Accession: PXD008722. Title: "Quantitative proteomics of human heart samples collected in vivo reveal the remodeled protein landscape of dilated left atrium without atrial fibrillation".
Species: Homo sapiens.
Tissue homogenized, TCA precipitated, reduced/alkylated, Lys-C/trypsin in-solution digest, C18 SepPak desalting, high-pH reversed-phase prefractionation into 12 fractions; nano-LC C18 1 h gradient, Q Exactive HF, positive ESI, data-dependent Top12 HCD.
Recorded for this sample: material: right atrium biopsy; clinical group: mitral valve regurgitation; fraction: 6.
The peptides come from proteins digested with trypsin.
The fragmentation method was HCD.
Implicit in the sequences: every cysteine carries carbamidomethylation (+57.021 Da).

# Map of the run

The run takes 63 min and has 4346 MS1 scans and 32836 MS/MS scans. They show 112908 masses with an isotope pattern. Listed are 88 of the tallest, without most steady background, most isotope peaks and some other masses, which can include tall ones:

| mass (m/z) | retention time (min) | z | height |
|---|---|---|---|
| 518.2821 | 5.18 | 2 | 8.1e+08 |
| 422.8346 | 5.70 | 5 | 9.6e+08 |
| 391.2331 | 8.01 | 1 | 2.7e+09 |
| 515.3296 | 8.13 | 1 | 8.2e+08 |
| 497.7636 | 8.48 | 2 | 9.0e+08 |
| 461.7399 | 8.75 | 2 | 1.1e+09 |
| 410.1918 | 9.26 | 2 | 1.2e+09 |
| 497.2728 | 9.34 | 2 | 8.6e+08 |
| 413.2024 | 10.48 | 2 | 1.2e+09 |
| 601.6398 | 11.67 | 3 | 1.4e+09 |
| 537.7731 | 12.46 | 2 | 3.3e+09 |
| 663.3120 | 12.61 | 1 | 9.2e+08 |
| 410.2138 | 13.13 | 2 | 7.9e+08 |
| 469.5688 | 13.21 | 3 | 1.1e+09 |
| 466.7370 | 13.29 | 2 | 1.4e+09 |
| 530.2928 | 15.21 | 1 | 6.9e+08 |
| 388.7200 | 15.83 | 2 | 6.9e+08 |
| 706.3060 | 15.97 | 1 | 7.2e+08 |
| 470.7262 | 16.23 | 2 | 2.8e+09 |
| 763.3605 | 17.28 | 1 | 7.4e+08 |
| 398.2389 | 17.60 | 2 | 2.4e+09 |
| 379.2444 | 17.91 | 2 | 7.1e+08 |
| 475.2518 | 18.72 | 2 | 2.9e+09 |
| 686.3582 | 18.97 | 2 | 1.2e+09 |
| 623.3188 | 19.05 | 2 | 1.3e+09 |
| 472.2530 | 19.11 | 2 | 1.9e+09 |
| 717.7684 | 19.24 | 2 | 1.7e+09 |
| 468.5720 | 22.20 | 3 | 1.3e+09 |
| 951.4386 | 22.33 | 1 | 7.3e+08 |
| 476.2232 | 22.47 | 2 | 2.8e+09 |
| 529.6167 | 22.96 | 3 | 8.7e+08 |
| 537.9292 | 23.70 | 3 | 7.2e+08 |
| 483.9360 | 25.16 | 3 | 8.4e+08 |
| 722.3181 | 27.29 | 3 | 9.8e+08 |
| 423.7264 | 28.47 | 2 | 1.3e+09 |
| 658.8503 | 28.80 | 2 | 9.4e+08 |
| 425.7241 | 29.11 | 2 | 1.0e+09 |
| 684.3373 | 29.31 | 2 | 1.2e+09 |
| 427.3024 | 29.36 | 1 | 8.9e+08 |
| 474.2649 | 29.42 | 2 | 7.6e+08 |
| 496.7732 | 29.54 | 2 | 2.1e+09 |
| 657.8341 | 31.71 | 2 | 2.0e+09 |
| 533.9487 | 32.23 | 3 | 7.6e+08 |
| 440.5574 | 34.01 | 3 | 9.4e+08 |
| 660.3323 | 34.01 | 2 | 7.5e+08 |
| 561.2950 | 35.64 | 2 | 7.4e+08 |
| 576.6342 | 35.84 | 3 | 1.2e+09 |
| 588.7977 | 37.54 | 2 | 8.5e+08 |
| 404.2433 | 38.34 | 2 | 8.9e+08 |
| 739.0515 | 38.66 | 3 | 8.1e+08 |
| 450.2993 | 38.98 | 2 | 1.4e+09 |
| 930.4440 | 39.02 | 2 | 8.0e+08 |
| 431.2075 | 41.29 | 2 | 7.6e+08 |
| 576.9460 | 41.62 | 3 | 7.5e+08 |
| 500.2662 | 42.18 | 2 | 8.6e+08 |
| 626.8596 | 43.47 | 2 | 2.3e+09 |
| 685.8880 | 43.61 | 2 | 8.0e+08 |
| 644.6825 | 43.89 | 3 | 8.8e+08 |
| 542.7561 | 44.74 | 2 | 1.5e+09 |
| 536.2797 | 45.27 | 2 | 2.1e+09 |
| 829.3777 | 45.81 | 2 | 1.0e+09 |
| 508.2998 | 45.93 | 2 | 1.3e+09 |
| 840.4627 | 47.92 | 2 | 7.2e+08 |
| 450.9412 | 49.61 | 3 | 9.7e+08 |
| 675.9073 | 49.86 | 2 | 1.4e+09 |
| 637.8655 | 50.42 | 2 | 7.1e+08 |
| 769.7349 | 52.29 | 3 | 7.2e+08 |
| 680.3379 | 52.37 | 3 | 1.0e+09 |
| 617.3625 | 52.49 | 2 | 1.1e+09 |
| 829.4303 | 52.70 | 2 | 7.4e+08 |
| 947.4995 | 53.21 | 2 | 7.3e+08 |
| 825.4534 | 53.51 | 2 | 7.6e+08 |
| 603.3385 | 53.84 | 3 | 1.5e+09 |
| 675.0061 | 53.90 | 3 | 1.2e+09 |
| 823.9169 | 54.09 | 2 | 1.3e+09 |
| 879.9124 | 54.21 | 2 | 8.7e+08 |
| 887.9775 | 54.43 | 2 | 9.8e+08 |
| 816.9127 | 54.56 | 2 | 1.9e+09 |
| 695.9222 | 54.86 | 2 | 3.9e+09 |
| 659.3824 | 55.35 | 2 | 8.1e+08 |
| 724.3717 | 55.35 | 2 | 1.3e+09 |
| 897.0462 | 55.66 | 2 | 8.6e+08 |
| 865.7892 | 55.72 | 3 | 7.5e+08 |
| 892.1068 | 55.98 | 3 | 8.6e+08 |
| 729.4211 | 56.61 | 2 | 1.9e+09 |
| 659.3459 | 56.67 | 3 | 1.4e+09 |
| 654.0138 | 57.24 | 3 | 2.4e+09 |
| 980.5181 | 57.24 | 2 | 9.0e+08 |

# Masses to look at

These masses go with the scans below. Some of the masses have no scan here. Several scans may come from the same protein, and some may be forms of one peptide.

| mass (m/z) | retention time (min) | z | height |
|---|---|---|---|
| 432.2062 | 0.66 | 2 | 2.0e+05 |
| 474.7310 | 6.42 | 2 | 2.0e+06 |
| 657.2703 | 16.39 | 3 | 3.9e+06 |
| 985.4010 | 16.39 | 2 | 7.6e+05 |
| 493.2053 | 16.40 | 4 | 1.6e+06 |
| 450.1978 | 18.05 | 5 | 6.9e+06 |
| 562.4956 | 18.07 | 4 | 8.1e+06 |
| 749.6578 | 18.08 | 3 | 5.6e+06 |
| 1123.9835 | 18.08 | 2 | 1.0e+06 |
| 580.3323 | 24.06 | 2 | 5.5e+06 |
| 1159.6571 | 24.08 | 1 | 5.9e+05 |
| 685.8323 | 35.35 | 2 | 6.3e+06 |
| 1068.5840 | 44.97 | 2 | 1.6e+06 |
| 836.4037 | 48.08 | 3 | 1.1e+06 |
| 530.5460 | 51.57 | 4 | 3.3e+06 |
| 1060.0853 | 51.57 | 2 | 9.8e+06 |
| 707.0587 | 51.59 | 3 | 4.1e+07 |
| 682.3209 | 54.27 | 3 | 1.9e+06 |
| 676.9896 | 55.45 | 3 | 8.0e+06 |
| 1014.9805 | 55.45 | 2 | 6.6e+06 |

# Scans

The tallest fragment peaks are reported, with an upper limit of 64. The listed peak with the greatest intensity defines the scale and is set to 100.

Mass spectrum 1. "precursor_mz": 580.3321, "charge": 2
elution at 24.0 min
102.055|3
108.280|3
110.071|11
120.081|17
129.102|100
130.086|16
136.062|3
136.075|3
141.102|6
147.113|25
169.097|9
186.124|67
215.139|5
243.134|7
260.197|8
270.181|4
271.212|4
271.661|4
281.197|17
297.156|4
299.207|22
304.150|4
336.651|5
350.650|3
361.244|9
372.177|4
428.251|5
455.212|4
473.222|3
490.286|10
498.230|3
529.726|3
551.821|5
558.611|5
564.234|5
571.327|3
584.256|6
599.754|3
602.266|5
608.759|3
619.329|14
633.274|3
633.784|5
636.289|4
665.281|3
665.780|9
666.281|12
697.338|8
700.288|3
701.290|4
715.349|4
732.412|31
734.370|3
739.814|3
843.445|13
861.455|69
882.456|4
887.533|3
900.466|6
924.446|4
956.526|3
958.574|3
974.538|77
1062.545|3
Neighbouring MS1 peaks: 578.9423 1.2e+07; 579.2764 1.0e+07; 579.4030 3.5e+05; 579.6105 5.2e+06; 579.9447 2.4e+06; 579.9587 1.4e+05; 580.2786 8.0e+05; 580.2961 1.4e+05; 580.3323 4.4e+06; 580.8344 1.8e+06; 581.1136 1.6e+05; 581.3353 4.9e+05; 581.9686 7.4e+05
Candidate peptides: {"GKIELEETIK": "99%"}
From: NADH dehydrogenase [ubiquinone] 1 alpha subcomplex subunit 6 (NDUFA6, P56556)
Peak assignments: 147.113 [y1], 260.197 [y2], 361.244 [y3], 490.286 [y4], 619.329 [y5], 732.412 [y6], 861.455 [y7], 974.538 [y8], 551.821 [y9++], 186.124 [b2], 299.207 [b3], 428.251 [b4], 900.466 [b8], 129.102 [y1-H2O], 130.086 [y1-NH3], 843.445 [y7-H2O], 956.526 [y8-H2O], 169.097 [b2-NH3], 281.197 [b3-H2O], 882.456 [b8-H2O], 271.212 [a3], 571.327 [parent-H2O++], 215.139 [internal TI], 243.134 [internal IE], 372.177 [internal ELE], 473.222 [internal LEET], 102.055 [imm E]

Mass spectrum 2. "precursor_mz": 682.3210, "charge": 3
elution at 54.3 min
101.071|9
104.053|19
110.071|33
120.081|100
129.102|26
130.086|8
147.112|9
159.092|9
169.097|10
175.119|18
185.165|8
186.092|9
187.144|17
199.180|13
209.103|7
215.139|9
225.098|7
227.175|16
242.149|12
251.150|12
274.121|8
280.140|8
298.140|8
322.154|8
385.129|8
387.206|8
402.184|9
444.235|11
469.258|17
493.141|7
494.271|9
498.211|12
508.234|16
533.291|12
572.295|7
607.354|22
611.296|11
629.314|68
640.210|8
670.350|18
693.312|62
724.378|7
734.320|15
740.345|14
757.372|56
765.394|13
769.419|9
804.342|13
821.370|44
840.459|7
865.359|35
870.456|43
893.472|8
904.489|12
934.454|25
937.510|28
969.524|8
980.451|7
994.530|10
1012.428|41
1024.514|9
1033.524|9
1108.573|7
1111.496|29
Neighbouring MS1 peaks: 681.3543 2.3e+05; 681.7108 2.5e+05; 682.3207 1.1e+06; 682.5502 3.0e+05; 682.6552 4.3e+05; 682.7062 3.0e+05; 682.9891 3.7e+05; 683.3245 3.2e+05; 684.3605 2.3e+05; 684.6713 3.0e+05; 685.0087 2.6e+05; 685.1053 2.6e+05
Candidate peptides: {"MKIDDMMFVLQGQWM(ox)R": "99%"}
From: Cytochrome b-c1 complex subunit 1, mitochondrial (UQCRC1, P31930)
Peak assignments: 175.119 [y1], 322.154 [y2], 508.234 [y3], 693.312 [y5], 821.370 [y6], 934.454 [y7], 1033.524 [y8], 734.320 [b6], 865.359 [b7], 1012.428 [b8], 1111.496 [b9], 444.235 [y3-CH4SO], 572.295 [y4-CH4SO], 629.314 [y5-CH4SO], 757.372 [y6-CH4SO], 804.342 [y6-NH3], 870.456 [y7-CH4SO], 969.524 [y8-CH4SO], 242.149 [internal LQ], 493.141 [internal DDMM], 101.071 [imm Q], 104.053 [imm M], 120.081 [imm F], 159.092 [imm W]

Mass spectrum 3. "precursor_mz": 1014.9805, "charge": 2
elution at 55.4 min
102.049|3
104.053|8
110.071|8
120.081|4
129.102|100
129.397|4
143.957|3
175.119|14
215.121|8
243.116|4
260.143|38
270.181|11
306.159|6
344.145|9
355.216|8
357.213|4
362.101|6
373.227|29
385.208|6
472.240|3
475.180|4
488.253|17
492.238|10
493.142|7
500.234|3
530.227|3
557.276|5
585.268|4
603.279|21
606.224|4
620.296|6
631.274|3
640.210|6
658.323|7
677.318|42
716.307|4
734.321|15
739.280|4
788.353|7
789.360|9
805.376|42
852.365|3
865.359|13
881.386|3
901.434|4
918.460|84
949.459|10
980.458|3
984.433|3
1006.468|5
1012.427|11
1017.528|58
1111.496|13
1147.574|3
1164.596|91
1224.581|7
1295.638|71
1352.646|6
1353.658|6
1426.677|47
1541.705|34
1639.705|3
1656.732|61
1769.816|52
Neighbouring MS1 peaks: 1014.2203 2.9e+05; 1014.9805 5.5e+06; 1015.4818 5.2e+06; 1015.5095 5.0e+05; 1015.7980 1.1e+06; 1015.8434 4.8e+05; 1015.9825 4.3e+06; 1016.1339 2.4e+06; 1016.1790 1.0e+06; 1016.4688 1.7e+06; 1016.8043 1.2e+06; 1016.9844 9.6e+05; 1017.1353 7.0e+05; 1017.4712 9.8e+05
Against scan 2, the neutral mass is about 15.99 Da lighter. Recurring here: scan 2's b6, b7, b8, b9 and y1. Moved by the same mass: scan 2's y2 to 306.159, y3 to 492.238, y5 to 677.318, y6 to 805.376, y7 to 918.460.
Candidate peptides: {"MKIDDMMFVLQGQWMR": "99%"}
From: Cytochrome b-c1 complex subunit 1, mitochondrial (UQCRC1, P31930)
Peak assignments: 175.119 [y1], 306.159 [y2], 492.238 [y3], 620.296 [y4], 677.318 [y5], 805.376 [y6], 918.460 [y7], 1017.528 [y8], 1164.596 [y9], 1295.638 [y10], 1426.677 [y11], 1541.705 [y12], 1656.732 [y13], 1769.816 [y14], 949.459 [y15++], 260.143 [b2], 373.227 [b3], 488.253 [b4], 603.279 [b5], 734.321 [b6], 865.359 [b7], 1012.427 [b8], 1111.496 [b9], 1224.581 [b10], 1352.646 [b11], 788.353 [y6-NH3], 901.434 [y7-NH3], 1147.574 [y9-NH3], 1639.705 [y13-NH3], 243.116 [b2-NH3], 355.216 [b3-H2O], 585.268 [b5-H2O], 716.307 [b6-H2O], 984.433 [a8], 1006.468 [parent-NH3++], 344.145 [internal IDD], 357.213 [internal KID], 362.101 [internal DDM], 472.240 [internal KIDD], 493.142 [internal DDMM], 104.053 [imm M], 120.081 [imm F], 1353.658 [b11 M+1]

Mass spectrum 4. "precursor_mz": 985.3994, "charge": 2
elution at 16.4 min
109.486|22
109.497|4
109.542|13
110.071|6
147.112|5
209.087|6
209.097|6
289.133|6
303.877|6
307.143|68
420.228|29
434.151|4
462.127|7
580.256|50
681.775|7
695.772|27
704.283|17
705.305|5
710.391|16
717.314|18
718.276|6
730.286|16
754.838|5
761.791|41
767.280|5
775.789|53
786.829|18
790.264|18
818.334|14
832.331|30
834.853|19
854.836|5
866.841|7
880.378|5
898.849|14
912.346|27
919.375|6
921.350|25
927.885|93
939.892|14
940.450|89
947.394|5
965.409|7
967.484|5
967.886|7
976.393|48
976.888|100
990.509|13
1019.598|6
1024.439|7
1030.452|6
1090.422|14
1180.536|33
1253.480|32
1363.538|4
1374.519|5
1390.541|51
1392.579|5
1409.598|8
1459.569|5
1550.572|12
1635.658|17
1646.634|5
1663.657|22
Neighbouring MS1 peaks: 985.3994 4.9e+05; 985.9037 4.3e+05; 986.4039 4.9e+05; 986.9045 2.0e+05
Candidate peptides: {"N(deam)GECVNDRGSYHCICK": "99%"}
From: Fibrillin-1 (FBN1, P35555)
Peak assignments: 147.112 [y1], 307.143 [y2], 420.228 [y3], 580.256 [y4], 717.314 [y5], 880.378 [y6], 1024.439 [y8], 1180.536 [y9], 1409.598 [y11], 705.305 [y11++], 754.838 [y12++], 834.853 [y13++], 927.885 [y15++], 462.127 [b4], 790.264 [b7], 1090.422 [b10], 1253.480 [b11], 1390.541 [b12], 695.772 [b12++], 1550.572 [b13], 775.789 [b13++], 1663.657 [b14], 832.331 [b14++], 912.346 [b15++], 289.133 [y2-H2O], 1392.579 [y11-NH3], 919.375 [y15-NH3++], 767.280 [b13-NH3++], 1646.634 [b14-NH3], 1635.658 [a14], 976.393 [parent-H2O++], 976.888 [parent-NH3++], 434.151 [internal CIC], 110.071 [imm H]

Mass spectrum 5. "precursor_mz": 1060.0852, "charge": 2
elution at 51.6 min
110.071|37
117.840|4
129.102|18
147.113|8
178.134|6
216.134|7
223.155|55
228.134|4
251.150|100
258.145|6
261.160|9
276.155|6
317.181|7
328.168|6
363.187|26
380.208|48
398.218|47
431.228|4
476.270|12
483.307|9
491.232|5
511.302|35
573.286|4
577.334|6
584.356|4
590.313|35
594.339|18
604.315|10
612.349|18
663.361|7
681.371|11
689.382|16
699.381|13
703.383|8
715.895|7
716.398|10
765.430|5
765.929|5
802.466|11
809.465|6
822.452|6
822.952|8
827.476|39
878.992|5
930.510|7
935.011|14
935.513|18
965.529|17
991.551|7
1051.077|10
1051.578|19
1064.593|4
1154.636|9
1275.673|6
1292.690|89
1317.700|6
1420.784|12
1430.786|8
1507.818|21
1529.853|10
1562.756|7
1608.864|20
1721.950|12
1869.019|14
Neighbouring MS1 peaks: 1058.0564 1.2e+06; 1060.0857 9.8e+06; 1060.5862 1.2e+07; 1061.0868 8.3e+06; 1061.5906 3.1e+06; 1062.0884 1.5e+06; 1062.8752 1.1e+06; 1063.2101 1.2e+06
Candidate peptides: {"HLFLTSKPMVYLVNLSEK": "99%"}
From: Obg-like ATPase 1 (OLA1, Q9NTK5)
Peak assignments: 147.113 [y1], 276.155 [y2], 363.187 [y3], 476.270 [y4], 590.313 [y5], 689.382 [y6], 802.466 [y7], 965.529 [y8], 1064.593 [y9], 1292.690 [y11], 1420.784 [y12], 1507.818 [y13], 1608.864 [y14], 1721.950 [y15], 1869.019 [y16], 935.011 [y16++], 991.551 [y17++], 251.150 [b2], 398.218 [b3], 511.302 [b4], 612.349 [b5], 699.381 [b6], 827.476 [b7], 1154.636 [b10], 1317.700 [b11], 1430.786 [b12], 715.895 [b12++], 1529.853 [b13], 765.430 [b13++], 822.452 [b14++], 878.992 [b15++], 129.102 [y1-H2O], 258.145 [y2-H2O], 573.286 [y5-NH3], 1275.673 [y11-NH3], 380.208 [b3-H2O], 594.339 [b5-H2O], 681.371 [b6-H2O], 809.465 [b7-H2O], 223.155 [a2], 483.307 [a4], 584.356 [a5], 1051.077 [parent-H2O++], 1051.578 [parent-NH3++], 216.134 [internal SK], 228.134 [internal NL], 261.160 [internal LF], 317.181 [internal TSK], 328.168 [internal PMV], 491.232 [internal PMVY], 604.315 [internal PMVYL], 703.383 [internal PMVYLV], 110.071 [imm H], 716.398 [b12++ M+1], 765.929 [b13++ M+1], 822.952 [b14++ M+1], 935.513 [y16++ M+1]

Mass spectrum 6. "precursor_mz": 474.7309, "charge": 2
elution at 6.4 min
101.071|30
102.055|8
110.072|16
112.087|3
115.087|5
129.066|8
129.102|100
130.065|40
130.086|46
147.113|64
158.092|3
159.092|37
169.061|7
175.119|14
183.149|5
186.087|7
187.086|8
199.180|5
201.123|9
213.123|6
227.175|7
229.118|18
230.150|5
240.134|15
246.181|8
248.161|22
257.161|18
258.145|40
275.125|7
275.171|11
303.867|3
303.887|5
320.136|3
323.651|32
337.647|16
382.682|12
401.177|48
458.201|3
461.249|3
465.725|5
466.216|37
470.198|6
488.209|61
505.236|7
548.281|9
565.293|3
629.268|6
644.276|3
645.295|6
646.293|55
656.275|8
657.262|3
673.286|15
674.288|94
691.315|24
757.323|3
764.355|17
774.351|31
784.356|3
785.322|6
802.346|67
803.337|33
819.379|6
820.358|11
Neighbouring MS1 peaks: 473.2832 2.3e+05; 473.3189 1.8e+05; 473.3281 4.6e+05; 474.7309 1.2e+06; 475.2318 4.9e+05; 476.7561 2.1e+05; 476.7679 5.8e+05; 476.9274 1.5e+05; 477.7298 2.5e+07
Candidate peptides: {"REDSWQK": "98%"}
From: Ceramide transfer protein (CERT1, Q9Y5P4)
Peak assignments: 147.113 [y1], 275.171 [y2], 461.249 [y3], 548.281 [y4], 401.177 [b3], 488.209 [b4], 674.288 [b5], 337.647 [b5++], 802.346 [b6], 129.102 [y1-H2O], 130.086 [y1-NH3], 257.161 [y2-H2O], 258.145 [y2-NH3], 645.295 [y5-H2O], 470.198 [b4-H2O], 656.275 [b5-H2O], 657.262 [b5-NH3], 785.322 [b6-NH3], 646.293 [a5], 774.351 [a6], 465.725 [parent-H2O++], 466.216 [parent-NH3++], 101.071 [imm Q], 102.055 [imm E], 112.087 [imm R-NH3], 159.092 [imm W]

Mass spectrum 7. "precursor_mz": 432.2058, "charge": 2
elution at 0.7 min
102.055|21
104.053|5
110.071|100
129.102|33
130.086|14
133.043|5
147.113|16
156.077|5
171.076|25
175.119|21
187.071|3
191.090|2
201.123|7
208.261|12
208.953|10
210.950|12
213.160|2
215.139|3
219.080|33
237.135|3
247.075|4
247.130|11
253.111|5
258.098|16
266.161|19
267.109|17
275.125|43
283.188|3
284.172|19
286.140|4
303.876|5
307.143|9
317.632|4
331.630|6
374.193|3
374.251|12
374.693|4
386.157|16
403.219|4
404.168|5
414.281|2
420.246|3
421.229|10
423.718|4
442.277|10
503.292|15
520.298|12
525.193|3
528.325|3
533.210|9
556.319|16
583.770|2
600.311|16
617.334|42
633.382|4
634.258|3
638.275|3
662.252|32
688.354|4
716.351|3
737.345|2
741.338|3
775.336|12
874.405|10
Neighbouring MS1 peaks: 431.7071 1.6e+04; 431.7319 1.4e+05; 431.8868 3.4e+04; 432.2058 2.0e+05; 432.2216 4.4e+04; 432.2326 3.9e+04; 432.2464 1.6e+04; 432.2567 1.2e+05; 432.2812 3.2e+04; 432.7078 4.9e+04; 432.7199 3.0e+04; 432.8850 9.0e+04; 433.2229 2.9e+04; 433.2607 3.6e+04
Candidate peptides: {"DMNEAKR": "75%"}
From: NADH dehydrogenase [ubiquinone] 1 alpha subcomplex subunit 6 (NDUFA6, P56556), if the peptide is right
Peak assignments: 175.119 [y1], 374.251 [y3], 503.292 [y4], 617.334 [y5], 374.693 [y6++], 247.075 [b2], 600.311 [y5-NH3], 219.080 [a2], 102.055 [imm E], 104.053 [imm M]

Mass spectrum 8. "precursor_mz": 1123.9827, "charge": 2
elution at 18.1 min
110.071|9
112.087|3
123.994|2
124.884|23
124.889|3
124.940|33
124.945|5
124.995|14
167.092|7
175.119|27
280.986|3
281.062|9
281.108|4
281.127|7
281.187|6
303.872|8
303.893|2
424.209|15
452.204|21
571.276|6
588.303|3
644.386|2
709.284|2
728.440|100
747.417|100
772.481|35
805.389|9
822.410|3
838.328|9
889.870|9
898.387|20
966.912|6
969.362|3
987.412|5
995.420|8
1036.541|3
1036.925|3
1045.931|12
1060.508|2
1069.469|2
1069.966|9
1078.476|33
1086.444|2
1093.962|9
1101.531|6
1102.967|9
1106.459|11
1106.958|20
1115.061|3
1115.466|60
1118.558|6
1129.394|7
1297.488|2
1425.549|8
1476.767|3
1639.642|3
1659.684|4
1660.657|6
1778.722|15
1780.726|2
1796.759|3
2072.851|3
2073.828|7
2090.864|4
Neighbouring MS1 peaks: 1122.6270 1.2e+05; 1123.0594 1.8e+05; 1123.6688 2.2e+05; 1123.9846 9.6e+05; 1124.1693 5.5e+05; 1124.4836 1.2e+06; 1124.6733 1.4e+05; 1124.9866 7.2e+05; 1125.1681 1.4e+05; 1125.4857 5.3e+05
Candidate peptides: {"AWGHPCEMCPAQPHPCRR": "99%"}
From: Fibrillin-1 (FBN1, P35555)
Peak assignments: 175.119 [y1], 588.303 [y4], 822.410 [y6], 1118.558 [y9], 898.387 [y14++], 966.912 [y15++], 995.420 [y16++], 452.204 [b4], 709.284 [b6], 838.328 [b7], 969.362 [b8], 1129.394 [b9], 1297.488 [b11], 1425.549 [b12], 1659.684 [b14], 2072.851 [b17], 1036.925 [b17++], 571.276 [y4-NH3], 805.389 [y6-NH3], 1101.531 [y9-NH3], 1778.722 [y14-NH3], 889.870 [y14-NH3++], 424.209 [a4], 1115.466 [parent-NH3++], 110.071 [imm H], 112.087 [imm R-NH3]

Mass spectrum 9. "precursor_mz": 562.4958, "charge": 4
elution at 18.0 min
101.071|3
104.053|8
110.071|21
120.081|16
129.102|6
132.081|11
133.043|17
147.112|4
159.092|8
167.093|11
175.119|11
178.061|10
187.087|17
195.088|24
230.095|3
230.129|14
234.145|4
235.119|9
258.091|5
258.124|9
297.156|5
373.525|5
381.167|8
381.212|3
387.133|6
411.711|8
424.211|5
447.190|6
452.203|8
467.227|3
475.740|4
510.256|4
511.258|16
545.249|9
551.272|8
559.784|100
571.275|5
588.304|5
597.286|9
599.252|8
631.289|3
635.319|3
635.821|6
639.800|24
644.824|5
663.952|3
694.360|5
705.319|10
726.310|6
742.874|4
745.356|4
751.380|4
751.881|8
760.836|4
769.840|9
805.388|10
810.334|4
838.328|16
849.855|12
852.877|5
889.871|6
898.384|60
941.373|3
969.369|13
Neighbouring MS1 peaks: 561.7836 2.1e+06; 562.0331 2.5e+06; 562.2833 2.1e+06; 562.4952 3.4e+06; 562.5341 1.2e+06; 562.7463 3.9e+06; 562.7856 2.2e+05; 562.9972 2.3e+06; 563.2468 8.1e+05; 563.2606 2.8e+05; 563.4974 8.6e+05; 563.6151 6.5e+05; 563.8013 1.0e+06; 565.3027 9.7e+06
The same neutral mass as scan 8, at another charge and at about the same time. Recurring here: that scan's b4, b7, b8, y1, y4 and y14++.
Candidate peptides: {"AWGHPCEMCPAQPHPCRR": "99%"}
From: Fibrillin-1 (FBN1, P35555)
Peak assignments: 175.119 [y1], 588.304 [y4], 411.711 [y6++], 475.740 [y7++], 511.258 [y8++], 559.784 [y9++], 373.525 [y9+++], 639.800 [y10++], 705.319 [y11++], 769.840 [y12++], 849.855 [y13++], 898.384 [y14++], 599.252 [y14+++], 663.952 [y16+++], 258.124 [b2], 452.203 [b4], 838.328 [b7], 969.369 [b8], 571.275 [y4-NH3], 805.388 [y6-NH3], 467.227 [y7-NH3++], 551.272 [y9-NH3++], 631.289 [y10-NH3++], 760.836 [y12-H2O++], 889.871 [y14-NH3++], 230.129 [a2], 424.211 [a4], 810.334 [a7], 941.373 [a8], 167.093 [internal GH-CO], 195.088 [internal GH], 230.095 [internal PC-CO], 235.119 [internal HP], 258.091 [internal PC], 297.156 [internal PAQ], 381.167 [internal WGH], 387.133 [internal PCE], 101.071 [imm Q], 104.053 [imm M], 110.071 [imm H], 133.043 [imm C(cam)], 159.092 [imm W]

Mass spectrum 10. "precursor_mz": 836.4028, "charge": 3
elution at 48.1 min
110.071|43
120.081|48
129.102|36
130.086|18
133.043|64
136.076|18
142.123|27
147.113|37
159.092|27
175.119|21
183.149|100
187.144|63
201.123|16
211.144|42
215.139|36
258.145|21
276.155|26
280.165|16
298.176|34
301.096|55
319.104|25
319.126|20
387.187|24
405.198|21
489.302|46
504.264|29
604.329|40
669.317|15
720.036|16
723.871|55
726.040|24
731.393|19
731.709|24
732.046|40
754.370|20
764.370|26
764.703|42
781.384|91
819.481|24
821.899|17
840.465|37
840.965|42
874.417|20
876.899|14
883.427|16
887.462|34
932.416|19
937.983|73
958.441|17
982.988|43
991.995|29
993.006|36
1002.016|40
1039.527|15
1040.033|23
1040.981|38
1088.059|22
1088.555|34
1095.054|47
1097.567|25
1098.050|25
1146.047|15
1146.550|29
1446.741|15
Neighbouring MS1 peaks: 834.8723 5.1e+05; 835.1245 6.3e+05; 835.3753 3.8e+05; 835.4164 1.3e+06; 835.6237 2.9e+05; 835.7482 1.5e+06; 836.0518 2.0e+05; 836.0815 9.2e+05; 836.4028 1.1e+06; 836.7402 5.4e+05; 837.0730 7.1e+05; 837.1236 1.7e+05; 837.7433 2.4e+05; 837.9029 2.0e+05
Candidate peptides: {"GTCWQTVIDGRCEININ(deam)GATLK": "90%"}
From: Fibrillin-1 (FBN1, P35555)
Peak assignments: 147.113 [y1], 489.302 [y5], 604.329 [y6], 1446.741 [y13], 723.871 [y13++], 781.384 [y14++], 887.462 [y16++], 937.983 [y17++], 1002.016 [y18++], 1095.054 [y19++], 319.104 [b3], 129.102 [y1-H2O], 130.086 [y1-NH3], 993.006 [y18-H2O++], 301.096 [b3-H2O], 133.043 [imm C(cam)], 159.092 [imm W]

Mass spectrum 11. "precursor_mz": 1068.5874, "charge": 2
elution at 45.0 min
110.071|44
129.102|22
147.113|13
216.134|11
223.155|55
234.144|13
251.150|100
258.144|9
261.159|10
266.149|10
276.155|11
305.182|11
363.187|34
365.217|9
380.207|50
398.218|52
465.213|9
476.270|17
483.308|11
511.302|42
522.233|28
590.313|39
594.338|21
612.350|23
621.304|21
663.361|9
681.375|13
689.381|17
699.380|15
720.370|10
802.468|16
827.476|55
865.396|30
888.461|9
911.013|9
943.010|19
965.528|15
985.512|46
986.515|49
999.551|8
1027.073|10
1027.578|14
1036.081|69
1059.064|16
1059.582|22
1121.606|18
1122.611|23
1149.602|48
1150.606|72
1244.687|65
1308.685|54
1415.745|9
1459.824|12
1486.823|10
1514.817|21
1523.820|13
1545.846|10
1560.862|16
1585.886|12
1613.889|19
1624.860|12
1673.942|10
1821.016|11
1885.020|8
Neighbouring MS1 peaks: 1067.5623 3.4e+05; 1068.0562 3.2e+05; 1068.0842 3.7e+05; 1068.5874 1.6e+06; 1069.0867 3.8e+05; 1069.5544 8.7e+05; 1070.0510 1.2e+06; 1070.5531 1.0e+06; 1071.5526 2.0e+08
Candidate peptides: {"HLFLTSKPM(ox)VYLVNLSEK selected as M+1": "95%"}
From: Obg-like ATPase 1 (OLA1, Q9NTK5)
Peak assignments: 147.113 [y1], 276.155 [y2], 363.187 [y3], 476.270 [y4], 590.313 [y5], 689.381 [y6], 802.468 [y7], 965.528 [y8], 1308.685 [y11], 1523.820 [y13], 1624.860 [y14], 1885.020 [y16], 943.010 [y16++], 999.551 [y17++], 251.150 [b2], 398.218 [b3], 511.302 [b4], 612.350 [b5], 699.380 [b6], 827.476 [b7], 1545.846 [b13], 129.102 [y1-H2O], 258.144 [y2-H2O], 1244.687 [y11-CH4SO], 1560.862 [y14-CH4SO], 1673.942 [y15-CH4SO], 1821.016 [y16-CH4SO], 911.013 [y16-CH4SO++], 380.207 [b3-H2O], 594.338 [b5-H2O], 681.375 [b6-H2O], 986.515 [b17-NH3++], 223.155 [a2], 483.308 [a4], 1036.081 [parent-CH4SO++], 216.134 [internal SK], 261.159 [internal LF], 110.071 [imm H]

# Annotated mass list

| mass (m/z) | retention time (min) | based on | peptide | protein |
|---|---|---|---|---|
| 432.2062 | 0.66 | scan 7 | DMNEAKR (uncertain) | NDUFA6, if the peptide is right |
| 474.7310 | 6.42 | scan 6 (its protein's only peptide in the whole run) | REDSWQK | CERT1 (rests on one peptide) |
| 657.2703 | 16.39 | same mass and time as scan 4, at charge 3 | N(deam)GECVNDRGSYHCICK | FBN1 |
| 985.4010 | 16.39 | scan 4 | N(deam)GECVNDRGSYHCICK | FBN1 |
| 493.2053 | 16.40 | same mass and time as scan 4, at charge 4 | N(deam)GECVNDRGSYHCICK | FBN1 |
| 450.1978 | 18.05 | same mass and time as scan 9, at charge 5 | AWGHPCEMCPAQPHPCRR | FBN1 |
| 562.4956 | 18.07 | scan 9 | AWGHPCEMCPAQPHPCRR | FBN1 |
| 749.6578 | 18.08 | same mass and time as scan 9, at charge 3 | AWGHPCEMCPAQPHPCRR | FBN1 |
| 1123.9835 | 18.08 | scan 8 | AWGHPCEMCPAQPHPCRR | FBN1 |
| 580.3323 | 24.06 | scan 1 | GKIELEETIK | NDUFA6 |
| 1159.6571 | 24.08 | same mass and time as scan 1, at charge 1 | GKIELEETIK | NDUFA6 |
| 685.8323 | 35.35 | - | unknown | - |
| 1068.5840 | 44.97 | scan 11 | HLFLTSKPM(ox)VYLVNLSEK selected as M+1 | OLA1 |
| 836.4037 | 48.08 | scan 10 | GTCWQTVIDGRCEININ(deam)GATLK | FBN1 |
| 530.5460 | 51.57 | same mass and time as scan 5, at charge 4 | HLFLTSKPMVYLVNLSEK | OLA1 |
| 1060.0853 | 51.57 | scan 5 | HLFLTSKPMVYLVNLSEK | OLA1 |
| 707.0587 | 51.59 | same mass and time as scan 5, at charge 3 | HLFLTSKPMVYLVNLSEK | OLA1 |
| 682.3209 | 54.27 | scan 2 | MKIDDMMFVLQGQWM(ox)R | UQCRC1 |
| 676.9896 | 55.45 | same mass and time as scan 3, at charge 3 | MKIDDMMFVLQGQWMR | UQCRC1 |
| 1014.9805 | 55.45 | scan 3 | MKIDDMMFVLQGQWMR | UQCRC1 |

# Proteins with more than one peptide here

- Scans 4, 8, 9 and 10: 3 peptides of Fibrillin-1 (FBN1, P35555). These scans cover residues 216-233, 851-872 and 2415-2430 of its 2871 residues.